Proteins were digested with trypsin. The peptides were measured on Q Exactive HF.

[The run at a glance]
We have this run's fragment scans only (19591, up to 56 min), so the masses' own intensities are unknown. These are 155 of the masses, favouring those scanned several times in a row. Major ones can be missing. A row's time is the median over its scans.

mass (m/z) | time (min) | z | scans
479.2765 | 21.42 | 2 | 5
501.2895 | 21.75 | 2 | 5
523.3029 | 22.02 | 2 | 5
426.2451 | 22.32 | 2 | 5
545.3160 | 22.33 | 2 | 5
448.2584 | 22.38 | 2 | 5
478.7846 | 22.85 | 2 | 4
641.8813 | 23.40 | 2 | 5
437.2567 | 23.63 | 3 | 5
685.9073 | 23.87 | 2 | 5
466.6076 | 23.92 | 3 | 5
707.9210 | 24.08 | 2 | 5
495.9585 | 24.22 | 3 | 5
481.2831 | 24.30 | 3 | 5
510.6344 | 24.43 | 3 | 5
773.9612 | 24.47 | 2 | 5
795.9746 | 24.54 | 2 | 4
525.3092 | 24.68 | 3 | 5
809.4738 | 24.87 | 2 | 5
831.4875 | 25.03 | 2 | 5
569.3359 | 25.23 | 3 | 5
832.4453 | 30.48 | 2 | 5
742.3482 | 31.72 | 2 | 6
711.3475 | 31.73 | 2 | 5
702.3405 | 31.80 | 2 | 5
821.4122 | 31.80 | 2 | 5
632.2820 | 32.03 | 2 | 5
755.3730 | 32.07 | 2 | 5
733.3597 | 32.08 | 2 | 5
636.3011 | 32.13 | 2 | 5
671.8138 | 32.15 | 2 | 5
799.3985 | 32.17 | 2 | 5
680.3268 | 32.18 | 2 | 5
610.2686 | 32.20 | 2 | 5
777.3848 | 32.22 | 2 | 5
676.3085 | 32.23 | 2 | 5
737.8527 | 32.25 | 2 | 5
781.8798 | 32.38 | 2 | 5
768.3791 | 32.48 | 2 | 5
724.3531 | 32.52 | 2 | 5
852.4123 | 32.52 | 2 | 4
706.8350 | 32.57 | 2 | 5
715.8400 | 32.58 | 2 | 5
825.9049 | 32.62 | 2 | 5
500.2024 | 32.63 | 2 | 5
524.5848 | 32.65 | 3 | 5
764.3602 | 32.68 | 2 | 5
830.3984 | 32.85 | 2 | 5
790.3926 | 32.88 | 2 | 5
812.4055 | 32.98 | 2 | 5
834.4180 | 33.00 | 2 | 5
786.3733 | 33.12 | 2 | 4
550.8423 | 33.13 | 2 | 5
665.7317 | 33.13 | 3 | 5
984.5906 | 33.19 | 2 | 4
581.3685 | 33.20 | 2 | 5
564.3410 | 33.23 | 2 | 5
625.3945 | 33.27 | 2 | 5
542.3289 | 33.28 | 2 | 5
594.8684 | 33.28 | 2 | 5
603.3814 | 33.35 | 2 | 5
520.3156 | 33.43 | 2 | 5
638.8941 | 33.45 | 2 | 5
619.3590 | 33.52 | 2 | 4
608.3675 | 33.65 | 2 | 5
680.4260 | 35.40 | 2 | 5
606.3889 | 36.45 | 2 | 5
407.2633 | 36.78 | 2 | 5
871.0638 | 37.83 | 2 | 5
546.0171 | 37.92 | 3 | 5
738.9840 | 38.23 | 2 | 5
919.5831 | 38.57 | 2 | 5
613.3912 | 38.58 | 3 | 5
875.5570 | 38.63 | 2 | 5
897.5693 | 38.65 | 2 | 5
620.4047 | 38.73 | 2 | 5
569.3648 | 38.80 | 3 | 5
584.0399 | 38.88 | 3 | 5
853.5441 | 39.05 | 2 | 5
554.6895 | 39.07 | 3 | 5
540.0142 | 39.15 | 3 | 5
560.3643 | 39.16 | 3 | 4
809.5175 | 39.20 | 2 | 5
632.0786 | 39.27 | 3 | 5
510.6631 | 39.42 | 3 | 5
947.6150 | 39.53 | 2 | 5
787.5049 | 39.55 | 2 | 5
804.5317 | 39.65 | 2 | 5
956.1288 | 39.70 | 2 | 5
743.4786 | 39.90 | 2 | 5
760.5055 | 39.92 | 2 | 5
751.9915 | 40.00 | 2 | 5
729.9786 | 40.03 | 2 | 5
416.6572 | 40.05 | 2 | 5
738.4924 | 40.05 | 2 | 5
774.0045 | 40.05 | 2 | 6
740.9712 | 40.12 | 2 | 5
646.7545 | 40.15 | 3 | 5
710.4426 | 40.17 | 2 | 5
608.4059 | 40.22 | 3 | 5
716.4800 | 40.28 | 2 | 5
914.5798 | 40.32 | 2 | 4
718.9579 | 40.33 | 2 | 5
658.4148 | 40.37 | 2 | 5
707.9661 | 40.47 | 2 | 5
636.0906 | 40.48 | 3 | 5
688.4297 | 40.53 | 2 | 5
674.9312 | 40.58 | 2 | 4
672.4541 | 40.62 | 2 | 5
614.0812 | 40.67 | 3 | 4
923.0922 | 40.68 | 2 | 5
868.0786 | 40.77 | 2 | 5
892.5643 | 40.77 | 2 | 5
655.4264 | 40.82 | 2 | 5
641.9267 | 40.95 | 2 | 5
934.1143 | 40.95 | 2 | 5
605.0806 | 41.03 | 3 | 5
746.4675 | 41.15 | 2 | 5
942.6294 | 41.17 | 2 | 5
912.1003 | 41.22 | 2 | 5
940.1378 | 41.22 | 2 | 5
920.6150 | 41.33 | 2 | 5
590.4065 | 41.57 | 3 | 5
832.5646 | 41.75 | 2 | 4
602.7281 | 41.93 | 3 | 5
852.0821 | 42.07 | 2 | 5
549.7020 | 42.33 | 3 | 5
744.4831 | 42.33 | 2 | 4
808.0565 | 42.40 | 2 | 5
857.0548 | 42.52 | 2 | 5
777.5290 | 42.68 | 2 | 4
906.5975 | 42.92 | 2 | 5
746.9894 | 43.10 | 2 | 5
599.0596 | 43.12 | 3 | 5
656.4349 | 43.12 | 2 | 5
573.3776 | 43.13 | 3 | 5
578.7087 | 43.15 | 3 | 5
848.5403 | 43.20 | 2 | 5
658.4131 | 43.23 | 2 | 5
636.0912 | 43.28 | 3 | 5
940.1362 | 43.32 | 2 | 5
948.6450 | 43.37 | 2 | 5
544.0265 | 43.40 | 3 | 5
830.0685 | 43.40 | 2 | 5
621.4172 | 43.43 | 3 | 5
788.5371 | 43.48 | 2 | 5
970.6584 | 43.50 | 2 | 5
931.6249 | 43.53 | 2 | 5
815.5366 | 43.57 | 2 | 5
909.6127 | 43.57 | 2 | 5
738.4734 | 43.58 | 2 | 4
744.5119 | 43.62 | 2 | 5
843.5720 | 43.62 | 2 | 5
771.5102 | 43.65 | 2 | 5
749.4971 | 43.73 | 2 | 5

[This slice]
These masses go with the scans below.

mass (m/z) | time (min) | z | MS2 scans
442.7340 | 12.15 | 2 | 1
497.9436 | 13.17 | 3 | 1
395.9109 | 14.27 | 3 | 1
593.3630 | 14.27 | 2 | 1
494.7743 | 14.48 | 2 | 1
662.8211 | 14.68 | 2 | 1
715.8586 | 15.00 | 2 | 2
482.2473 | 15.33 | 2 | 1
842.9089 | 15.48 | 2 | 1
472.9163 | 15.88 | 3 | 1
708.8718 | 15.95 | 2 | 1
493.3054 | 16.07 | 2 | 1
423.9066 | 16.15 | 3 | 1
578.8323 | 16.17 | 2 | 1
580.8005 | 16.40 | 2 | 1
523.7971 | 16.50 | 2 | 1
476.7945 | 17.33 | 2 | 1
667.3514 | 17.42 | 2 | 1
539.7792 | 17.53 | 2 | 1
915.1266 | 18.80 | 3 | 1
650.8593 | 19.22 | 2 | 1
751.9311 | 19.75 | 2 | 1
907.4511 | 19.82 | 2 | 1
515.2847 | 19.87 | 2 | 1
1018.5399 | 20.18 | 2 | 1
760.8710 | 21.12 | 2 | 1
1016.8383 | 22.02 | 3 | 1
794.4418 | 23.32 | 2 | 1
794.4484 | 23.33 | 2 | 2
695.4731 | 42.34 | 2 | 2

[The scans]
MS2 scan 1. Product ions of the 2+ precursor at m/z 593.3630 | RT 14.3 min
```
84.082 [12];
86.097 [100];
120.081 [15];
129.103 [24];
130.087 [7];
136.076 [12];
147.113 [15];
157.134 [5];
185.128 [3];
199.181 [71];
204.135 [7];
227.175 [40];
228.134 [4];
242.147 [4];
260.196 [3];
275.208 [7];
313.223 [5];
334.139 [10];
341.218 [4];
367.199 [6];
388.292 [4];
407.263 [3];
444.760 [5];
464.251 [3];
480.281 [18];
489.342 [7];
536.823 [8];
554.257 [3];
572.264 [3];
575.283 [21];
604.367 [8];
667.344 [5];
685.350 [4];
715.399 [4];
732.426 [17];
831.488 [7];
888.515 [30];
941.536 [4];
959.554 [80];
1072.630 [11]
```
Fragment ions:
147.113,y1 +K
275.208,y2 +K
388.292,y3 +I
489.342,y4 +T
604.367,y5 +D
732.426,y6 +Q
831.488,y7 +V
888.515,y8 +G
444.760,y8 2+
959.554,y9 +A
480.281,y9 2+
1072.630,y10 +L
536.823,y10 2+
227.175,b2 +IL
129.103,y1-H2O
130.087,y1-NH3
715.399,y6-NH3
941.536,y9-H2O
199.181,a2
157.134,internal LA-CO
185.128,internal LA
228.134,internal VQ
341.218,internal LAGV
84.082,imm(K-NH3)
86.097,imm(L/I)
Proposed peptide: ILAGVQDTIKK
Probability correct: 99%

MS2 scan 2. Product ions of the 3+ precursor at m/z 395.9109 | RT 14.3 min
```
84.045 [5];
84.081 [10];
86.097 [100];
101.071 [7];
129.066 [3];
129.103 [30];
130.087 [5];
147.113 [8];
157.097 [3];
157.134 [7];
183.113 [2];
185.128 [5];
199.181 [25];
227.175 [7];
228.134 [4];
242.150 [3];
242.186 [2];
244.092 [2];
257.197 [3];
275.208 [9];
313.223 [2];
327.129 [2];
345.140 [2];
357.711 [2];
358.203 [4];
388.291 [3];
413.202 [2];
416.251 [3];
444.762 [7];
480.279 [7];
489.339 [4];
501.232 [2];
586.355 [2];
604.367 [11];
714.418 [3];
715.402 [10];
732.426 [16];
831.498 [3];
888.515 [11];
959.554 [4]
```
The same neutral mass as scan 1, in a different charge state and at about the same time. Recurring here: scan 1's y4, y5, y6, y7, y8, y8 2+, y9 and y9 2+.
Fragment ions:
147.113,y1 +K
275.208,y2 +K
388.291,y3 +I
489.339,y4 +T
604.367,y5 +D
732.426,y6 +Q
831.498,y7 +V
416.251,y7 2+
888.515,y8 +G
444.762,y8 2+
959.554,y9 +A
480.279,y9 2+
227.175,b2 +IL
129.103,y1-H2O
130.087,y1-NH3
257.197,y2-H2O
586.355,y5-H2O
714.418,y6-H2O
715.402,y6-NH3
357.711,y6-H2O 2+
358.203,y6-NH3 2+
199.181,a2
129.066,internal AG
157.097,internal GV
157.134,internal LA-CO
185.128,internal LA
228.134,internal VQ
242.150,internal LAG
242.186,internal IK
244.092,internal QD
327.129,internal QDT-H2O
345.140,internal QDT
84.045,imm(Q-NH3)
84.081,imm(K-NH3)
86.097,imm(L/I)
101.071,imm(Q)
Proposed peptide: ILAGVQDTIKK
Probability correct: 99%

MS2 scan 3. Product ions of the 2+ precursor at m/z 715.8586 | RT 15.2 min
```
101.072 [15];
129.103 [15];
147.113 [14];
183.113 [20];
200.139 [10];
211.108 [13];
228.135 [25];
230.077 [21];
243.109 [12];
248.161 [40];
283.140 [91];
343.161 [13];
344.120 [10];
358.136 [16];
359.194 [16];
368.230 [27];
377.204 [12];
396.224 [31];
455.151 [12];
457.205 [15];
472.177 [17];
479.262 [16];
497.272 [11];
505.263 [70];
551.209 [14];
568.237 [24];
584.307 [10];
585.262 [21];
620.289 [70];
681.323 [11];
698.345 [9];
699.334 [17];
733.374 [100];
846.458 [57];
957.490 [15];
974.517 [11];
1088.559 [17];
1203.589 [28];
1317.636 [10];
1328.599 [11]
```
Fragment ions:
147.113,y1 +K
248.161,y2 +T
377.204,y3 +E
505.263,y5 +GA
620.289,y6 +D
733.374,y7 +I
846.458,y8 +I
974.517,y9 +Q
1088.559,y10 +N
1203.589,y11 +D
1317.636,y12 +N
228.135,b2 +IN
343.161,b3 +D
457.205,b4 +N
585.262,b5 +Q
698.345,b6 +I
129.103,y1-H2O
359.194,y3-H2O
957.490,y9-NH3
211.108,b2-NH3
568.237,b5-NH3
681.323,b6-NH3
200.139,a2
230.077,internal ND
243.109,internal NQ
344.120,internal NDN
358.136,internal DNQ
472.177,internal NDNQ
101.072,imm(Q)
Proposed peptide: INDNQIIDGAETK
Probability correct: 99%

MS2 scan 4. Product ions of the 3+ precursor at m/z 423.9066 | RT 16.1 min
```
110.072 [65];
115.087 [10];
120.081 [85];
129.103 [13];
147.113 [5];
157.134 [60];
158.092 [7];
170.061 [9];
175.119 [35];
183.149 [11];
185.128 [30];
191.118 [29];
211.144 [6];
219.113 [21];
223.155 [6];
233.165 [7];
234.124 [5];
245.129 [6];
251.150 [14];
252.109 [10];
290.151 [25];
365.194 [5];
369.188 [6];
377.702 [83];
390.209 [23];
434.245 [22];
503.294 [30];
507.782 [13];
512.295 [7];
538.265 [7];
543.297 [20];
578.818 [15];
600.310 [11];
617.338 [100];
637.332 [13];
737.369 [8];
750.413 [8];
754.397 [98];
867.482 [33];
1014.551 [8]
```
Fragment ions:
175.119,y1 +R
390.209,y3 +SQ
503.294,y4 +L
617.338,y5 +N
754.397,y6 +H
377.702,y6 2+
867.482,y7 +L
434.245,y7 2+
1014.551,y8 +F
507.782,y8 2+
543.297,y9 2+ +A
578.818,y10 2+ +A
185.128,b2 +LA
158.092,y1-NH3
600.310,y5-NH3
737.369,y6-NH3
369.188,y6-NH3 2+
157.134,a2
191.118,internal AF-CO
219.113,internal AF
223.155,internal LH-CO
251.150,internal LH
252.109,internal HN
290.151,internal AAF
365.194,internal LHN
110.072,imm(H)
120.081,imm(F)
Proposed peptide: LAAFLHNLSQR
Probability correct: 99%

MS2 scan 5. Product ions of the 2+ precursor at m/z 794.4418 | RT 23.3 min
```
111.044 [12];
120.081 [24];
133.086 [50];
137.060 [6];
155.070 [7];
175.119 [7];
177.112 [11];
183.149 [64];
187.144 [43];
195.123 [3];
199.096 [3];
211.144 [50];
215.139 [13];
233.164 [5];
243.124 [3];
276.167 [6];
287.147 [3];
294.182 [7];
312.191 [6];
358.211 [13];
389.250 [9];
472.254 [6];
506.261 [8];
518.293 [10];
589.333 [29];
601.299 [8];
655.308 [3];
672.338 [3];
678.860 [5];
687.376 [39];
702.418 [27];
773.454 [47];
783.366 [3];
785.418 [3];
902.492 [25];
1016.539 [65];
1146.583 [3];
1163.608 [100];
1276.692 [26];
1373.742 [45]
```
Fragment ions:
175.119,y1 +R
276.167,y2 +T
389.250,y3 +L
518.293,y4 +E
589.333,y5 +A
702.418,y6 +L
773.454,y7 +A
902.492,y8 +E
1016.539,y9 +N
1163.608,y10 +F
1276.692,y11 +L
1373.742,y12 +P
687.376,y12 2+
215.139,b2 +TL
312.191,b3 +P
1146.583,y10-NH3
678.860,y12-NH3 2+
294.182,b3-H2O
187.144,a2
183.149,internal LP-CO
211.144,internal LP
358.211,internal PLF
472.254,internal PLFN
601.299,internal PLFNE
672.338,internal PLFNEA
120.081,imm(F)
Proposed peptide: TLPLFNEALAELTR
Probability correct: 99%

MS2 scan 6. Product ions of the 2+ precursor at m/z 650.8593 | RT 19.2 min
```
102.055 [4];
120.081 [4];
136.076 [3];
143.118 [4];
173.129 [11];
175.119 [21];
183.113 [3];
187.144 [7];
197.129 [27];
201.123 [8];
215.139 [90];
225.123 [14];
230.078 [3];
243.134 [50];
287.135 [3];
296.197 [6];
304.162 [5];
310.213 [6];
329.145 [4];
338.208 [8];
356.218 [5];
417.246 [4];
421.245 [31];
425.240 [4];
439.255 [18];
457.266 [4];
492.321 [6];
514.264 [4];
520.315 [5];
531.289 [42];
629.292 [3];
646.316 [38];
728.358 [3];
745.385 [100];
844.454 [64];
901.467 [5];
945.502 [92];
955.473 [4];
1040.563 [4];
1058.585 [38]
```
Fragment ions:
175.119,y1 +R
304.162,y2 +E
417.246,y3 +L
531.289,y4 +N
646.316,y5 +D
745.385,y6 +V
844.454,y7 +V
945.502,y8 +T
1058.585,y9 +L
243.134,b2 +EL
356.218,b3 +L
457.266,b4 +T
287.135,y2-NH3
514.264,y4-NH3
629.292,y5-NH3
728.358,y6-NH3
225.123,b2-H2O
338.208,b3-H2O
439.255,b4-H2O
102.055,a1
215.139,a2
173.129,internal TV-CO
183.113,internal TV-H2O
201.123,internal TV
230.078,internal DN
329.145,internal VDN
Proposed peptide: ELLTVVDNLER
Probability correct: 99%

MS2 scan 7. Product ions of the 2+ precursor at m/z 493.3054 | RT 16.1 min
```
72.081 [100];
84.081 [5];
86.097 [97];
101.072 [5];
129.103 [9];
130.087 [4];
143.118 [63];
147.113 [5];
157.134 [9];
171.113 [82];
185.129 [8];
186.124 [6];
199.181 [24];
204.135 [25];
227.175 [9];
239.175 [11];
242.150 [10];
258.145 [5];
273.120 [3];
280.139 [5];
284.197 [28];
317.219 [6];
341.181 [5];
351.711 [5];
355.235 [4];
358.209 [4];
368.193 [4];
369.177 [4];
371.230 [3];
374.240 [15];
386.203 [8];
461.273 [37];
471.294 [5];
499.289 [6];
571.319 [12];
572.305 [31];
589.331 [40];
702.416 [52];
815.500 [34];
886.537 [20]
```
Fragment ions:
147.113,y1 +K
204.135,y2 +G
317.219,y3 +I
374.240,y4 +G
461.273,y5 +S
589.331,y6 +Q
702.416,y7 +L
351.711,y7 2+
815.500,y8 +L
886.537,y9 +A
171.113,b2 +VA
284.197,b3 +L
129.103,y1-H2O
130.087,y1-NH3
186.124,y2-H2O
571.319,y6-H2O
572.305,y6-NH3
143.118,a2
157.134,internal AL-CO
185.129,internal AL
199.181,internal LL-CO
227.175,internal LL
242.150,internal LQ
258.145,internal SGI
273.120,internal QSG
355.235,internal LLQ
386.203,internal LQSG
72.081,imm(V)
84.081,imm(K-NH3)
86.097,imm(L/I)
101.072,imm(Q)
Proposed peptide: VALLQSGIGK
Probability correct: 99%

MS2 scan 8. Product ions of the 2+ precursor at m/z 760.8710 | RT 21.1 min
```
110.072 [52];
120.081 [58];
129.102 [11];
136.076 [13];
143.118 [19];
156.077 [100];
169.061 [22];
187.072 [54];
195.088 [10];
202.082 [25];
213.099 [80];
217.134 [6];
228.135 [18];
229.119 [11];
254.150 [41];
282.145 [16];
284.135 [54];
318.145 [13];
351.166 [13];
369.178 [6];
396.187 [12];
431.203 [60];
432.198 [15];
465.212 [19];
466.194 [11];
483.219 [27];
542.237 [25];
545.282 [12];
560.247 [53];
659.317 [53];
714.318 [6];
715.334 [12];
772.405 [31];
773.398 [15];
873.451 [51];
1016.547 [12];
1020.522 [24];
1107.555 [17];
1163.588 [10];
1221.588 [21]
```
Fragment ions:
156.077,y1 +H
213.099,y2 +G
284.135,y3 +A
431.203,y4 +F
560.247,y5 +E
659.317,y6 +V
772.405,y7 +L
873.451,y8 +T
1020.522,y9 +F
1107.555,y10 +S
1221.588,y11 +N
187.072,b2 +EG
195.088,y2-H2O
542.237,y5-H2O
169.061,b2-H2O
282.145,b3-H2O
396.187,b4-H2O
483.219,b5-H2O
202.082,internal NS
228.135,internal IN
229.119,internal VE
110.072,imm(H)
120.081,imm(F)
Proposed peptide: EGINSFTLVEFAGH
Probability correct: 99%

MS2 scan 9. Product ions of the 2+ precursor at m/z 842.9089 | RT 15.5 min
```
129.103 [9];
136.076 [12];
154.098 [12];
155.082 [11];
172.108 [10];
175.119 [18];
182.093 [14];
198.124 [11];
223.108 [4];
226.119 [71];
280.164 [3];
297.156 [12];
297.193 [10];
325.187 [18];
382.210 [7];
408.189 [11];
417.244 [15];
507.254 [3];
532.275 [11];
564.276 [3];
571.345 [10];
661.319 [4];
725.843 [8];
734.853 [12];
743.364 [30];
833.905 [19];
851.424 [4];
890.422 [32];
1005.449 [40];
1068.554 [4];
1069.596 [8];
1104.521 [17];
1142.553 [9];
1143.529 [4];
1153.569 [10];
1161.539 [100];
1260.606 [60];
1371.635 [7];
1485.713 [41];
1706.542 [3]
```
Fragment ions:
175.119,y1 +R
417.244,y3 +LE
532.275,y4 +D
661.319,y5 +E
890.422,y7 +TQ
1005.449,y8 +D
1104.521,y9 +V
1161.539,y10 +G
1260.606,y11 +V
1485.713,y13 +PQ
743.364,y13 2+
297.156,b3 +QAP
1143.529,y10-H2O
1371.635,y12-NH3
734.853,y13-NH3 2+
182.093,b2-H2O
408.189,b4-NH3
507.254,b5-NH3
564.276,b6-NH3
172.108,a2
833.905,parent-H2O 2+
198.124,internal PQ-CO
226.119,internal PQ
325.187,internal PQV
382.210,internal PQVG
Proposed peptide: QAPQVGVDTQEDLER
Probability correct: 99%

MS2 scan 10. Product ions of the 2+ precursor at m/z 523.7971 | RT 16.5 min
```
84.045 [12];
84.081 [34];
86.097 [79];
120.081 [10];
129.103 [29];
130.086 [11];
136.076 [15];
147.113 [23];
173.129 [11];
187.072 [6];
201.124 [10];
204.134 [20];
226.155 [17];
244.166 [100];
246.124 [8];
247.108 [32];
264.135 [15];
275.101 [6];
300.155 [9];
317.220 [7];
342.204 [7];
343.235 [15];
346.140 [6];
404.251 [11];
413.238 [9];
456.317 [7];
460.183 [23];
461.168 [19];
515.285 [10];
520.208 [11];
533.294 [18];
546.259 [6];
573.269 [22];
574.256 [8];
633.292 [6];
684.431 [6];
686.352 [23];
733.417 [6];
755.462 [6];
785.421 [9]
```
Fragment ions:
147.113,y1 +K
244.166,y2 +P
343.235,y3 +V
456.317,y4 +I
684.431,y6 +DI
755.462,y7 +A
129.103,y1-H2O
130.086,y1-NH3
226.155,y2-H2O
275.101,b2-NH3
346.140,b3-NH3
460.183,b4-H2O
461.168,b4-NH3
573.269,b5-H2O
574.256,b5-NH3
686.352,b6-H2O
785.421,b7-H2O
264.135,a2
515.285,parent-NH3 2+
187.072,internal AD
300.155,internal ADI
342.204,internal DII
413.238,internal ADII
84.045,imm(Q-NH3)
84.081,imm(K-NH3)
86.097,imm(L/I)
136.076,imm(Y)
Proposed peptide: QYADIIVPK
Probability correct: 99%

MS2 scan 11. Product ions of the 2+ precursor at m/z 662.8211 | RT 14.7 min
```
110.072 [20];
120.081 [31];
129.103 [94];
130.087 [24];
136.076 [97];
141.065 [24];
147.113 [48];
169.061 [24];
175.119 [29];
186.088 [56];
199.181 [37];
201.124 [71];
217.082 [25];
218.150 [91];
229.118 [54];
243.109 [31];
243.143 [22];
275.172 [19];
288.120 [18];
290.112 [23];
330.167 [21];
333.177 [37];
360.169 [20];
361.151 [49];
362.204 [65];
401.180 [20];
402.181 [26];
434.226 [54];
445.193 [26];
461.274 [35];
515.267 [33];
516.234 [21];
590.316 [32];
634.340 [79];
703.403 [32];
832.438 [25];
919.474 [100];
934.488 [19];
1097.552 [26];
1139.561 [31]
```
Fragment ions:
147.113,y1 +K
275.172,y2 +Q
362.204,y3 +S
461.274,y4 +V
590.316,y5 +E
703.403,y6 +L
832.438,y7 +E
919.474,y8 +S
1139.561,y10 +GY
186.088,b2 +AN
243.109,b3 +G
129.103,y1-H2O
130.087,y1-NH3
169.061,b2-NH3
330.167,internal SEL
136.076,imm(Y)
Proposed peptide: ANGYSELEVSQK
Probability correct: 99%

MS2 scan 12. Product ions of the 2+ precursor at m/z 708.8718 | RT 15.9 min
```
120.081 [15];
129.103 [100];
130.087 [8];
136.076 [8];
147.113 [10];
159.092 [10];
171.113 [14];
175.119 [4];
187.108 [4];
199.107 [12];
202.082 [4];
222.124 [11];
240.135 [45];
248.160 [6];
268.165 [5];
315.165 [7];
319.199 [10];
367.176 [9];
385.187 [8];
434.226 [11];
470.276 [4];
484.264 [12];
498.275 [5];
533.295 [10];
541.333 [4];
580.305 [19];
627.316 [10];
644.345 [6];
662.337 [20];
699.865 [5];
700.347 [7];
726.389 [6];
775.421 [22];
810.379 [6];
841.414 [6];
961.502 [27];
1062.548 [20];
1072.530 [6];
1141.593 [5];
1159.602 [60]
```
Fragment ions:
147.113,y1 +K
248.160,y2 +T
319.199,y3 +A
434.226,y4 +D
533.295,y5 +V
662.337,y6 +E
775.421,y7 +L
961.502,y8 +W
1062.548,y9 +T
1159.602,y10 +P
580.305,y10 2+
129.103,y1-H2O
130.087,y1-NH3
1141.593,y10-H2O
240.135,b2-H2O
699.865,parent-H2O 2+
171.113,internal PT-CO
199.107,internal PT
367.176,internal PTW-H2O
385.187,internal PTW
498.275,internal PTWL
627.316,internal PTWLE
726.389,internal PTWLEV
159.092,imm(W)
Proposed peptide: EKPTWLEVDATK
Probability correct: 99%

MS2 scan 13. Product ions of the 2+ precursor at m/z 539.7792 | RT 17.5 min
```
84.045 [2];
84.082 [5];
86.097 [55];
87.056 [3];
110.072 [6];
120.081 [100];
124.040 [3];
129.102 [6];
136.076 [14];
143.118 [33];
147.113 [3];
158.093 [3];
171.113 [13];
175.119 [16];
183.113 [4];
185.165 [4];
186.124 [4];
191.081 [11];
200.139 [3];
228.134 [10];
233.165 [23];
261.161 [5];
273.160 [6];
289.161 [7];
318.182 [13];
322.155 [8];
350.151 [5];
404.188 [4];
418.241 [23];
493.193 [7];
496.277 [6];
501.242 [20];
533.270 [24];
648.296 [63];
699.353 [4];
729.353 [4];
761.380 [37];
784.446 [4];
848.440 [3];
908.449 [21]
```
Fragment ions:
175.119,y1 +R
418.241,y4 +ATA
533.270,y5 +D
648.296,y6 +D
761.380,y7 +L
908.449,y8 +F
171.113,b2 +GL
318.182,b3 +F
158.093,y1-NH3
143.118,a2
233.165,internal LF-CO
261.161,internal LF
86.097,imm(L/I)
120.081,imm(F)
Proposed peptide: GLFLDDATAR
Probability correct: 99%

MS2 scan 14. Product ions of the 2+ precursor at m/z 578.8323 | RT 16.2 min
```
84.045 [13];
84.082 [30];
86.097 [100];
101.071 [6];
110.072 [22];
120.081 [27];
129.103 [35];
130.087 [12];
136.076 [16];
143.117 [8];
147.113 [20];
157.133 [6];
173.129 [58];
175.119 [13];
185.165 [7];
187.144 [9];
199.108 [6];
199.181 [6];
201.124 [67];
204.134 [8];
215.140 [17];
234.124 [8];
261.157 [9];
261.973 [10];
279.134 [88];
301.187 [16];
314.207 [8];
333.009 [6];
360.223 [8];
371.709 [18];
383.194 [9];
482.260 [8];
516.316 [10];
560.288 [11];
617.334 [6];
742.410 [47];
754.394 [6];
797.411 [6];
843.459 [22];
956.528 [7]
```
Fragment ions:
147.113,y1 +K
261.157,y2 +N
360.223,y3 +V
516.316,y5 +GV
742.410,y7 +PE
371.709,y7 2+
843.459,y8 +T
201.124,b2 +SL
314.207,b3 +I
129.103,y1-H2O
130.087,y1-NH3
173.129,a2
187.144,internal IT-CO
199.108,internal TP
215.140,internal IT
383.194,internal PEGV
482.260,internal PEGVV
84.045,imm(E-H2O)
84.082,imm(K-NH3)
86.097,imm(L/I)
Proposed peptide: SLITPEGVVNK
Probability correct: 99%

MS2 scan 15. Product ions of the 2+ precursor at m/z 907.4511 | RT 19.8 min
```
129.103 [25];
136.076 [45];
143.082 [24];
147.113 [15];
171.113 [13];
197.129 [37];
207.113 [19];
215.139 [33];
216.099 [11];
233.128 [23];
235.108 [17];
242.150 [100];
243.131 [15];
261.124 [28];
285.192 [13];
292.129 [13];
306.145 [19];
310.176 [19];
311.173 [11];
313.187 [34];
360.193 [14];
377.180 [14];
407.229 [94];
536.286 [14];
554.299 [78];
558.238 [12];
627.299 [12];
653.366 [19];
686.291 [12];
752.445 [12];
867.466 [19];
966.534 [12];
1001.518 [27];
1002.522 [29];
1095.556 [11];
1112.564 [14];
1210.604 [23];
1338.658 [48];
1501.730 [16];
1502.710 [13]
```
Fragment ions:
147.113,y1 +K
310.176,y2 +Y
407.229,y3 +P
554.299,y4 +F
653.366,y5 +V
867.466,y7 +DV
966.534,y8 +V
1210.604,y10 +DE
1338.658,y12 +GA
1501.730,y13 +Y
143.082,b2 +AA
242.150,b3 +V
313.187,b4 +A
129.103,y1-H2O
536.286,y4-H2O
285.192,a4
171.113,internal AV
207.113,internal AY-CO
233.128,internal PY-CO
235.108,internal AY
261.124,internal PY
292.129,internal AYG
136.076,imm(Y)
Proposed peptide: AAVAYGADEVDVVFPYK
Probability correct: 99%

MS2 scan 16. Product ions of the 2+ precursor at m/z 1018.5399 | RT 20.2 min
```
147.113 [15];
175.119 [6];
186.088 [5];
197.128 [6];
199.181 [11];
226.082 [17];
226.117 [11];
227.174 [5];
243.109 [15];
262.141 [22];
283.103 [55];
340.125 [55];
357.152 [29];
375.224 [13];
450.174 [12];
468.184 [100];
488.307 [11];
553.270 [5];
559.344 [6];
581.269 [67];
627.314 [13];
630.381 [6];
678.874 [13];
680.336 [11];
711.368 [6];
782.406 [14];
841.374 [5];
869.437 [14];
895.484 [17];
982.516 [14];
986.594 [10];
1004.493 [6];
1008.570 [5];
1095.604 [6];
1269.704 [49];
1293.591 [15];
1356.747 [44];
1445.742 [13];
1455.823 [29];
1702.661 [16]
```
Fragment ions: no ion series assigned
Proposed peptide: unassigned

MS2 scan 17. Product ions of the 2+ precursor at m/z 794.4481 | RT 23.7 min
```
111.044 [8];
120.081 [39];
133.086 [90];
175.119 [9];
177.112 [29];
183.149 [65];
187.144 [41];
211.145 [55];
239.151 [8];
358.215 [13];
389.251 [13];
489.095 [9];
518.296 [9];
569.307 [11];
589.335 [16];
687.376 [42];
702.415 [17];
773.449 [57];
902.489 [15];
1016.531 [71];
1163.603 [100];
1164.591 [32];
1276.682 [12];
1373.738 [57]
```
The same precursor as scan 5 and at about the same time. Recurring here: scan 5's y6, y7, y8, y9, y10, y11, y12 and y12 2+.
Fragment ions:
175.119,y1 +R
389.251,y3 +LT
518.296,y4 +E
589.335,y5 +A
702.415,y6 +L
773.449,y7 +A
902.489,y8 +E
1016.531,y9 +N
1163.603,y10 +F
1276.682,y11 +L
1373.738,y12 +P
687.376,y12 2+
187.144,a2
183.149,internal LP-CO
211.145,internal LP
120.081,imm(F)
Proposed peptide: TLPLFNEALAELTR
Probability correct: 90%

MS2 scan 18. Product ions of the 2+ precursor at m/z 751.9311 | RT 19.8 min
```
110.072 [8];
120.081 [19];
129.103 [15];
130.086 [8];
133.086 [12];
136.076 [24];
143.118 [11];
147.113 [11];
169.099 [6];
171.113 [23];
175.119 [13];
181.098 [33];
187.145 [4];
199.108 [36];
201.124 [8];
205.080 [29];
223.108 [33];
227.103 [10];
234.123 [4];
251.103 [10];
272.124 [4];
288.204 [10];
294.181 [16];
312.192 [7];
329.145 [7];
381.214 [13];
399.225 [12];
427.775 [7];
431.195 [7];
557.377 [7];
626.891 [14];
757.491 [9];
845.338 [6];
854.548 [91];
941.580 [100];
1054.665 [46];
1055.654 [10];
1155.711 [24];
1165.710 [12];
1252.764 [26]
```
Fragment ions:
175.119,y1 +R
557.377,y5
757.491,y7 +SI
854.548,y8 +P
427.775,y8 2+
941.580,y9 +S
1054.665,y10 +I
1155.711,y11 +T
1252.764,y12 +P
626.891,y12 2+
251.103,b2 +SY
431.195,b4-H2O
223.108,a2
143.118,internal VA-CO
171.113,internal VA
181.098,internal PT-H2O
199.108,internal PT
201.124,internal IS
272.124,internal SPS
294.181,internal PTI-H2O
312.192,internal PTI
399.225,internal PTIS
136.076,imm(Y)
Proposed peptide: SYPTISPSIIVAVR
Probability correct: 99%

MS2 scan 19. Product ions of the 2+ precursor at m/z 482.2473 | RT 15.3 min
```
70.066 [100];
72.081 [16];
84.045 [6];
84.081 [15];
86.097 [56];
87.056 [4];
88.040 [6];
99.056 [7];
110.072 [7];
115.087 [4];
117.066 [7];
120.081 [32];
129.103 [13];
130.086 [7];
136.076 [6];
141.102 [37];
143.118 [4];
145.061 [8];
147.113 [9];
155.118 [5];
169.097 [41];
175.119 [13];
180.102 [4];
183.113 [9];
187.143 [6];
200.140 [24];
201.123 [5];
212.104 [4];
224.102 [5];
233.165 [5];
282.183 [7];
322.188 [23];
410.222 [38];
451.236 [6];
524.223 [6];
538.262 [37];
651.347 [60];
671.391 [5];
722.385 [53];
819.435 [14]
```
Fragment ions:
175.119,y1 +R
322.188,y2 +F
538.262,y4 +SE
651.347,y5 +L
722.385,y6 +A
819.435,y7 +P
410.222,y7 2+
145.061,b2 +GS
224.102,b3-H2O
117.066,a2
141.102,internal PA-CO
169.097,internal PA
183.113,internal LS-H2O
201.123,internal LS
282.183,internal PAL
70.066,imm(P)
84.045,imm(E-H2O)
86.097,imm(L/I)
120.081,imm(F)
Proposed peptide: GSPALSEFR
Probability correct: 99%

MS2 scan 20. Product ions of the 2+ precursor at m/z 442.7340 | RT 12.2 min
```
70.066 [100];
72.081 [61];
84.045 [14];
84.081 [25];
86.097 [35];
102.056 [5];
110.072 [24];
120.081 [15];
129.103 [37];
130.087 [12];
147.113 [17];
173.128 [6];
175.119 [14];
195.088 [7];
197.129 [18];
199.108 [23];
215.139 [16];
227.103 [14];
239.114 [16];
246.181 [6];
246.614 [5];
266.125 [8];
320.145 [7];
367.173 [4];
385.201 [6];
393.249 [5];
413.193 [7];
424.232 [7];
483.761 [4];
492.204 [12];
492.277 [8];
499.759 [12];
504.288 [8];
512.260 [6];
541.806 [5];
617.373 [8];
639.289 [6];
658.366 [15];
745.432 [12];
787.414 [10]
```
Fragment ions:
147.113,y1 +K
246.181,y2 +V
393.249,y3 +F
658.366,y6 +AGH
787.414,y7 +E
227.103,b2 +PE
246.614,b5 2+ +AGH
639.289,b6 +F
320.145,b6 2+
129.103,y1-H2O
130.087,y1-NH3
385.201,y7-H2O 2+
199.108,a2
195.088,internal GH
266.125,internal AGH
413.193,internal AGHF
70.066,imm(P)
72.081,imm(V)
84.045,imm(E-H2O)
84.081,imm(K-NH3)
102.056,imm(E)
110.072,imm(H)
120.081,imm(F)
Proposed peptide: PEAGHFVK
Probability correct: 98%

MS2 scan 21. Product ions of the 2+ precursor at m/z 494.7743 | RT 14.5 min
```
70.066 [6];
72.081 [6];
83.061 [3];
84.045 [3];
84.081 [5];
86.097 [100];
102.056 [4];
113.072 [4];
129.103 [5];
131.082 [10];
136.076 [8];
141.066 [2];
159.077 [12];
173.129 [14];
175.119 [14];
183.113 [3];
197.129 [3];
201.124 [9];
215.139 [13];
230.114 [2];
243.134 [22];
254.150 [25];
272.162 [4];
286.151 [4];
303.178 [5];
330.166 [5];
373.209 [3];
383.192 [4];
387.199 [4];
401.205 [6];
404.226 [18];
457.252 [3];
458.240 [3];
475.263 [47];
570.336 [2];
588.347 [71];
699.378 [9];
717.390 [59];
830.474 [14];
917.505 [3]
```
Fragment ions:
175.119,y1 +R
303.178,y2 +Q
404.226,y3 +T
475.263,y4 +A
588.347,y5 +L
717.390,y6 +E
830.474,y7 +L
917.505,y8 +S
159.077,b2 +AS
272.162,b3 +L
401.205,b4 +E
286.151,y2-NH3
387.199,y3-NH3
457.252,y4-H2O
458.240,y4-NH3
570.336,y5-H2O
699.378,y6-H2O
141.066,b2-H2O
254.150,b3-H2O
383.192,b4-H2O
131.082,a2
373.209,a4
173.129,internal SL-CO
183.113,internal SL-H2O
201.124,internal SL
215.139,internal LE-CO
230.114,internal TQ
243.134,internal LE
330.166,internal SLE
84.045,imm(E-H2O)
86.097,imm(L/I)
102.056,imm(E)
Proposed peptide: ASLELATQR
Probability correct: 99%

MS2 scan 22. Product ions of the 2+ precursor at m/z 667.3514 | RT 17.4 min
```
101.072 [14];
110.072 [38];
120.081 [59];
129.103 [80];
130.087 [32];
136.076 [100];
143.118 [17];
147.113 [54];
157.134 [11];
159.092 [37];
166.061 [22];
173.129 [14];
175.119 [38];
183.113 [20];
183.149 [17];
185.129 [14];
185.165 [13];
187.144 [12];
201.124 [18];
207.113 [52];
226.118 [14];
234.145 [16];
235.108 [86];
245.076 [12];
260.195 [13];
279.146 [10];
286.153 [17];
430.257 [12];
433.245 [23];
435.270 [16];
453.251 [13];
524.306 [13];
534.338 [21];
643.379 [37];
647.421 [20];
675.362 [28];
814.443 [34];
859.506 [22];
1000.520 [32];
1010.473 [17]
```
Fragment ions:
147.113,y1 +K
234.145,y2 +S
433.245,y4 +AQ
643.379,y6 +PI
814.443,y8 +GN
1000.520,y9 +W
235.108,b2 +YA
129.103,y1-H2O
130.087,y1-NH3
207.113,a2
157.134,internal IA-CO
185.129,internal IA
286.153,internal VW
101.072,imm(Q)
136.076,imm(Y)
159.092,imm(W)
Proposed peptide: YAVWGNPIAQSK
Probability correct: 90%

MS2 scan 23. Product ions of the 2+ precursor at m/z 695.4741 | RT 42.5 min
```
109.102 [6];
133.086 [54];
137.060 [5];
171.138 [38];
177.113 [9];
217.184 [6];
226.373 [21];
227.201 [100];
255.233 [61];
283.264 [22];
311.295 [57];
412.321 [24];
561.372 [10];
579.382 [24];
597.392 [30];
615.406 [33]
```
Fragment ions: no ion series assigned
Proposed peptide: not identified

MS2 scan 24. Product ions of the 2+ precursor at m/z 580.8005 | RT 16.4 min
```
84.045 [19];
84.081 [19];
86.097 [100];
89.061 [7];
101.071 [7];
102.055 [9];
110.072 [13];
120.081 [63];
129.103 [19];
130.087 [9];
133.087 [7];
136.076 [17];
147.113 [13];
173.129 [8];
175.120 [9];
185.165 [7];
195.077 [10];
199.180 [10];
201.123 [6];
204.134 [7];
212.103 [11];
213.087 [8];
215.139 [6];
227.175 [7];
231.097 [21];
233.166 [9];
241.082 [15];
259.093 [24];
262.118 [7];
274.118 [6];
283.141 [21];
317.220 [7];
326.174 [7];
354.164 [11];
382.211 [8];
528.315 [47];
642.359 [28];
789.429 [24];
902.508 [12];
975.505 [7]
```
Fragment ions:
147.113,y1 +K
317.220,y3 +AV
528.315,y5 +PN
642.359,y6 +N
789.429,y7 +F
902.508,y8 +L
259.093,b2 +EE
129.103,y1-H2O
130.087,y1-NH3
241.082,b2-H2O
354.164,b3-H2O
102.055,a1
231.097,a2
212.103,internal NP
262.118,internal FN
283.141,internal PNA
382.211,internal PNAV
84.045,imm(E-H2O)
84.081,imm(K-NH3)
86.097,imm(L/I)
120.081,imm(F)
Proposed peptide: EELFNPNAVK
Probability correct: 99%

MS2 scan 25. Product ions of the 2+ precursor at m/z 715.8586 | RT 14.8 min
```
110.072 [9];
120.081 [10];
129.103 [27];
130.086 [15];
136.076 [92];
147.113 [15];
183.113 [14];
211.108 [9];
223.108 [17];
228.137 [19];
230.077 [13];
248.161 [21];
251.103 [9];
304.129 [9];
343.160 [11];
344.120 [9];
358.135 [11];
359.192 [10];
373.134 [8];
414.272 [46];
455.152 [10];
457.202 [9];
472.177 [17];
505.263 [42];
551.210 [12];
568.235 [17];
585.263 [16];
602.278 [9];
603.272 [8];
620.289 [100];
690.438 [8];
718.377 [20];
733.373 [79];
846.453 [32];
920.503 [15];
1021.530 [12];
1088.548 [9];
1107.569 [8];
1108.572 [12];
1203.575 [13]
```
Same precursor as scan 3. The peaks in common include that scan's y1, y2, y5, y6, y7, y8, y10 and y11.
Fragment ions:
147.113,y1 +K
248.161,y2 +T
505.263,y5 +GAE
620.289,y6 +D
733.373,y7 +I
846.453,y8 +I
1088.548,y10 +NQ
1203.575,y11 +D
228.137,b2 +IN
343.160,b3 +D
457.202,b4 +N
585.263,b5 +Q
129.103,y1-H2O
130.086,y1-NH3
359.192,y3-H2O
602.278,y6-H2O
603.272,y6-NH3
211.108,b2-NH3
568.235,b5-NH3
230.077,internal ND
344.120,internal NDN
358.135,internal DNQ
373.134,internal DGAE
472.177,internal NDNQ
Proposed peptide: INDNQIIDGAETK
Probability correct: 99%

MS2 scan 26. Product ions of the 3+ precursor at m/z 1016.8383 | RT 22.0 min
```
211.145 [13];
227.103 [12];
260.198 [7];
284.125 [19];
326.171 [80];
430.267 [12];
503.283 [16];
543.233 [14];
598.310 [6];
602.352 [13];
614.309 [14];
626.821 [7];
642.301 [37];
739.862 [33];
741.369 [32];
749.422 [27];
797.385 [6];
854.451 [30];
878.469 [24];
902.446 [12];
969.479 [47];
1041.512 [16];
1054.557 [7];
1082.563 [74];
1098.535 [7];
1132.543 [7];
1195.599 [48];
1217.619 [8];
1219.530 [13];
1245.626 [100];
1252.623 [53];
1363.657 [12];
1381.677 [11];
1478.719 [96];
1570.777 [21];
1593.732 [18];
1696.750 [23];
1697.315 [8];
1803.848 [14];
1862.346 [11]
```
Fragment ions:
260.198,y2 +IK
503.283,y4 +NE
602.352,y5 +V
749.422,y6 +F
878.469,y7 +E
1041.512,y8 +Y
1098.535,y9 +G
1195.599,y10 +P
598.310,y10 2+
1252.623,y11 +G
626.821,y11 2+
1381.677,y12 +E
1478.719,y13 +P
739.862,y13 2+
1593.732,y14 +D
797.385,y14 2+
902.446,y16 2+ +PL
543.233,b5
642.301,b6 +V
741.369,b7 +V
854.451,b8 +I
969.479,b9 +D
1082.563,b10 +L
1245.626,b11 +Y
1570.777,b14 +PLD
1363.657,y12-H2O
614.309,b11-H2O 2+
211.145,internal PL
227.103,internal PE
284.125,internal PEG
326.171,internal PLD
Proposed peptide: GQYGHVVIDLYPLDPEGPGYEFVNEIK
Probability correct: 99%

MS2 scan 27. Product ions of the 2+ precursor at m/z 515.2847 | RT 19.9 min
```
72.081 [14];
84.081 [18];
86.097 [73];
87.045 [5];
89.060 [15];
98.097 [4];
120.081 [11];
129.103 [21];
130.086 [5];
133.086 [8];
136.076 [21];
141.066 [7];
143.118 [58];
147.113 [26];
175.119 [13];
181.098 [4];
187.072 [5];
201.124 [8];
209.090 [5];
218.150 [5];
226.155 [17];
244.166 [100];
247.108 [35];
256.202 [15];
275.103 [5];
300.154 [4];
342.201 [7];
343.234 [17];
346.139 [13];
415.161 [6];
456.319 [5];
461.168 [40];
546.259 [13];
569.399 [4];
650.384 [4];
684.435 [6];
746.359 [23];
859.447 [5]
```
Relative to scan 10, the neutral mass is about 17.02 Da lighter. The peaks in common include that scan's y1, y2, y3, y4 and y6.
Fragment ions:
147.113,y1 +K
244.166,y2 +P
343.234,y3 +V
456.319,y4 +I
569.399,y5 +I
684.435,y6 +D
275.103,b2 +[Gln->pyro-Glu]-QY
346.139,b3 +A
461.168,b4 +D
129.103,y1-H2O
130.086,y1-NH3
226.155,y2-H2O
247.108,a2
187.072,internal AD
300.154,internal ADI
342.201,internal DII
72.081,imm(V)
84.081,imm(K-NH3)
86.097,imm(L/I)
136.076,imm(Y)
Proposed peptide: [Gln->pyro-Glu]-QYADIIVPK
Probability correct: 99%

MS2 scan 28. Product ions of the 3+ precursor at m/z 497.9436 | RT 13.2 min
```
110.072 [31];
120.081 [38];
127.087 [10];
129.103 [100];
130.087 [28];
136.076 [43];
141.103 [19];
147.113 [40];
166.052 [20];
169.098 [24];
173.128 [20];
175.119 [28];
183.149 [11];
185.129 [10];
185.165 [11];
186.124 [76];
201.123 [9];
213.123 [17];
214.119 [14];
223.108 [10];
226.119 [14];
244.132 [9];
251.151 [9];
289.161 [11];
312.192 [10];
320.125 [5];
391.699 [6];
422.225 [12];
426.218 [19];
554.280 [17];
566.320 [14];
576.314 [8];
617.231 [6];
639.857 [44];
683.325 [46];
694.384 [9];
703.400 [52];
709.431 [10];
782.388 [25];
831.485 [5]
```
Fragment ions:
147.113,y1 +K
422.225,y4 +SST
703.400,y7 +PAI
566.320,y11 2+
639.857,y12 2+ +F
214.119,b2 +NV
129.103,y1-H2O
130.087,y1-NH3
186.124,a2
320.125,internal FGD
120.081,imm(F)
Proposed peptide: NVFGDKKPAISSTK
Probability correct: 90%

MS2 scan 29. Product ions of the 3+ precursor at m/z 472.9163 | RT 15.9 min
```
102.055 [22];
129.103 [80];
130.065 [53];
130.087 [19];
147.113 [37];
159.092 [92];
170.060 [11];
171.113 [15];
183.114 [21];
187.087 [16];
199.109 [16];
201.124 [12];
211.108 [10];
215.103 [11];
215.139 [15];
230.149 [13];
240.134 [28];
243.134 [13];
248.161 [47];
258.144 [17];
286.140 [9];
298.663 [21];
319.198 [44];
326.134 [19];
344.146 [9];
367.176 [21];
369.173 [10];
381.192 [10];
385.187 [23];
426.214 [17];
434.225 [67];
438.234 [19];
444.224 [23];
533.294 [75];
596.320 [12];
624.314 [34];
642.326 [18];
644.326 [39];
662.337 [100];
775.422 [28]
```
Same neutral mass as scan 12, at another charge and at about the same time. The peaks in common include scan 12's y1, y2, y3, y4, y5, y6 and y7.
Fragment ions:
147.113,y1 +K
248.161,y2 +T
319.198,y3 +A
434.225,y4 +D
533.294,y5 +V
662.337,y6 +E
775.422,y7 +L
258.144,b2 +EK
642.326,b5 +PTW
129.103,y1-H2O
130.087,y1-NH3
644.326,y6-H2O
240.134,b2-H2O
438.234,b4-H2O
624.314,b5-H2O
102.055,a1
230.149,a2
171.113,internal PT-CO
199.109,internal PT
215.103,internal VD
215.139,internal LE-CO
243.134,internal LE
286.140,internal VDA
326.134,internal EVD-H2O
344.146,internal EVD
367.176,internal PTW-H2O
385.187,internal PTW
159.092,imm(W)
Proposed peptide: EKPTWLEVDATK
Probability correct: 99%

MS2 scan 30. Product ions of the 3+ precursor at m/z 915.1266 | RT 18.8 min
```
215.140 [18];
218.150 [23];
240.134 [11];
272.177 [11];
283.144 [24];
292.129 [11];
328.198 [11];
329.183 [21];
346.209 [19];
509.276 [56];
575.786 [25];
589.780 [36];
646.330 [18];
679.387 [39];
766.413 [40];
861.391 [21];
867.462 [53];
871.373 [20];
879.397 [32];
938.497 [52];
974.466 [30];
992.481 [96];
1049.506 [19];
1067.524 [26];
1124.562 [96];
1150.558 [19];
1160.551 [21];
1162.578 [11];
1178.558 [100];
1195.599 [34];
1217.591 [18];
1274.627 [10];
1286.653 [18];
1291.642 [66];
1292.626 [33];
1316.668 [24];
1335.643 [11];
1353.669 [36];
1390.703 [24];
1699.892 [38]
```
Fragment ions:
218.150,y2 +AK
346.209,y3 +Q
509.276,y4 +Y
679.387,y6 +GI
766.413,y7 +S
867.462,y8 +T
938.497,y9 +A
1067.524,y10 +E
1124.562,y11 +G
1195.599,y12 +A
1353.669,y14 +GT
879.397,b7
992.481,b8 +I
1178.558,b9 +W
589.780,b9 2+
1291.642,b10 +I
646.330,b10 2+
1390.703,b11 +V
328.198,y3-H2O
329.183,y3-NH3
1335.643,y14-H2O
861.391,b7-H2O
974.466,b8-H2O
1160.551,b9-H2O
1274.627,b10-NH3
215.140,a2
292.129,internal YQ
Proposed peptide: ELQEQHNIWIVGTAGEATSGIYQAK
Probability correct: 99%

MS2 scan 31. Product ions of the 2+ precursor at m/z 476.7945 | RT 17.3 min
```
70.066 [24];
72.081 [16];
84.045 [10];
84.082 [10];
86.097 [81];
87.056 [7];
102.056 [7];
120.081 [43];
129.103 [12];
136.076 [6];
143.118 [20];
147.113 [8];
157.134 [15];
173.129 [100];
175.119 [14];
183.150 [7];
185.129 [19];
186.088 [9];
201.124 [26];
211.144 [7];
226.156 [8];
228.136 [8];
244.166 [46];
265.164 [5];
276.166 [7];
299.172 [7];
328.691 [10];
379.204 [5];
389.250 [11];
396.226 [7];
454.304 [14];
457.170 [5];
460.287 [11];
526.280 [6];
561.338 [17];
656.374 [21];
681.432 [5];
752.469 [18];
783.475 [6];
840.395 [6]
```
Fragment ions:
147.113,y1 +K
244.166,y2 +P
454.304,y4 +PI
681.432,y6 +NL
752.469,y7 +A
201.124,b2 +SL
129.103,y1-H2O
226.156,y2-H2O
173.129,a2
157.134,internal LA-CO
183.150,internal LP-CO
185.129,internal LA
186.088,internal AN
211.144,internal LP
228.136,internal NL
299.172,internal LAN
396.226,internal ANLP
70.066,imm(P)
84.082,imm(K-NH3)
86.097,imm(L/I)
87.056,imm(N)
Proposed peptide: SLANLPIPK
Probability correct: 85%

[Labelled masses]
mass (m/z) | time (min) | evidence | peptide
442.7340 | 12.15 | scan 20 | PEAGHFVK
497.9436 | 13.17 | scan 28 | NVFGDKKPAISSTK
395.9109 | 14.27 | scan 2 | ILAGVQDTIKK
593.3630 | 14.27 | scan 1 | ILAGVQDTIKK
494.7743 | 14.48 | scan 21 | ASLELATQR
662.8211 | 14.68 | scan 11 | ANGYSELEVSQK
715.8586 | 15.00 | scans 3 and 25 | INDNQIIDGAETK
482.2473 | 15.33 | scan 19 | GSPALSEFR
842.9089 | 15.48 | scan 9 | QAPQVGVDTQEDLER
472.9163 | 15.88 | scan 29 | EKPTWLEVDATK
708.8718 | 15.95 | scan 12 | EKPTWLEVDATK
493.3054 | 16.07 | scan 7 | VALLQSGIGK
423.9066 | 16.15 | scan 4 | LAAFLHNLSQR
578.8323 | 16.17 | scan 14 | SLITPEGVVNK
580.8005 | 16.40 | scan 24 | EELFNPNAVK
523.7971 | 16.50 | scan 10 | QYADIIVPK
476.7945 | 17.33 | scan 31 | SLANLPIPK
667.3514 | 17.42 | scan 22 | YAVWGNPIAQSK
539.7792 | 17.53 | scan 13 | GLFLDDATAR
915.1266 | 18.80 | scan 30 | ELQEQHNIWIVGTAGEATSGIYQAK
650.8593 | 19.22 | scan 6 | ELLTVVDNLER
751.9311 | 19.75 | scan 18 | SYPTISPSIIVAVR
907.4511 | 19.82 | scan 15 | AAVAYGADEVDVVFPYK
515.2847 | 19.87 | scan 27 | [Gln->pyro-Glu]-QYADIIVPK
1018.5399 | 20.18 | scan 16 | unknown
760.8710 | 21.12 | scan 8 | EGINSFTLVEFAGH
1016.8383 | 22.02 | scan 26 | GQYGHVVIDLYPLDPEGPGYEFVNEIK
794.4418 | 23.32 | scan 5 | TLPLFNEALAELTR
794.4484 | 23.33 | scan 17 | TLPLFNEALAELTR
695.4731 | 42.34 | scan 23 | unknown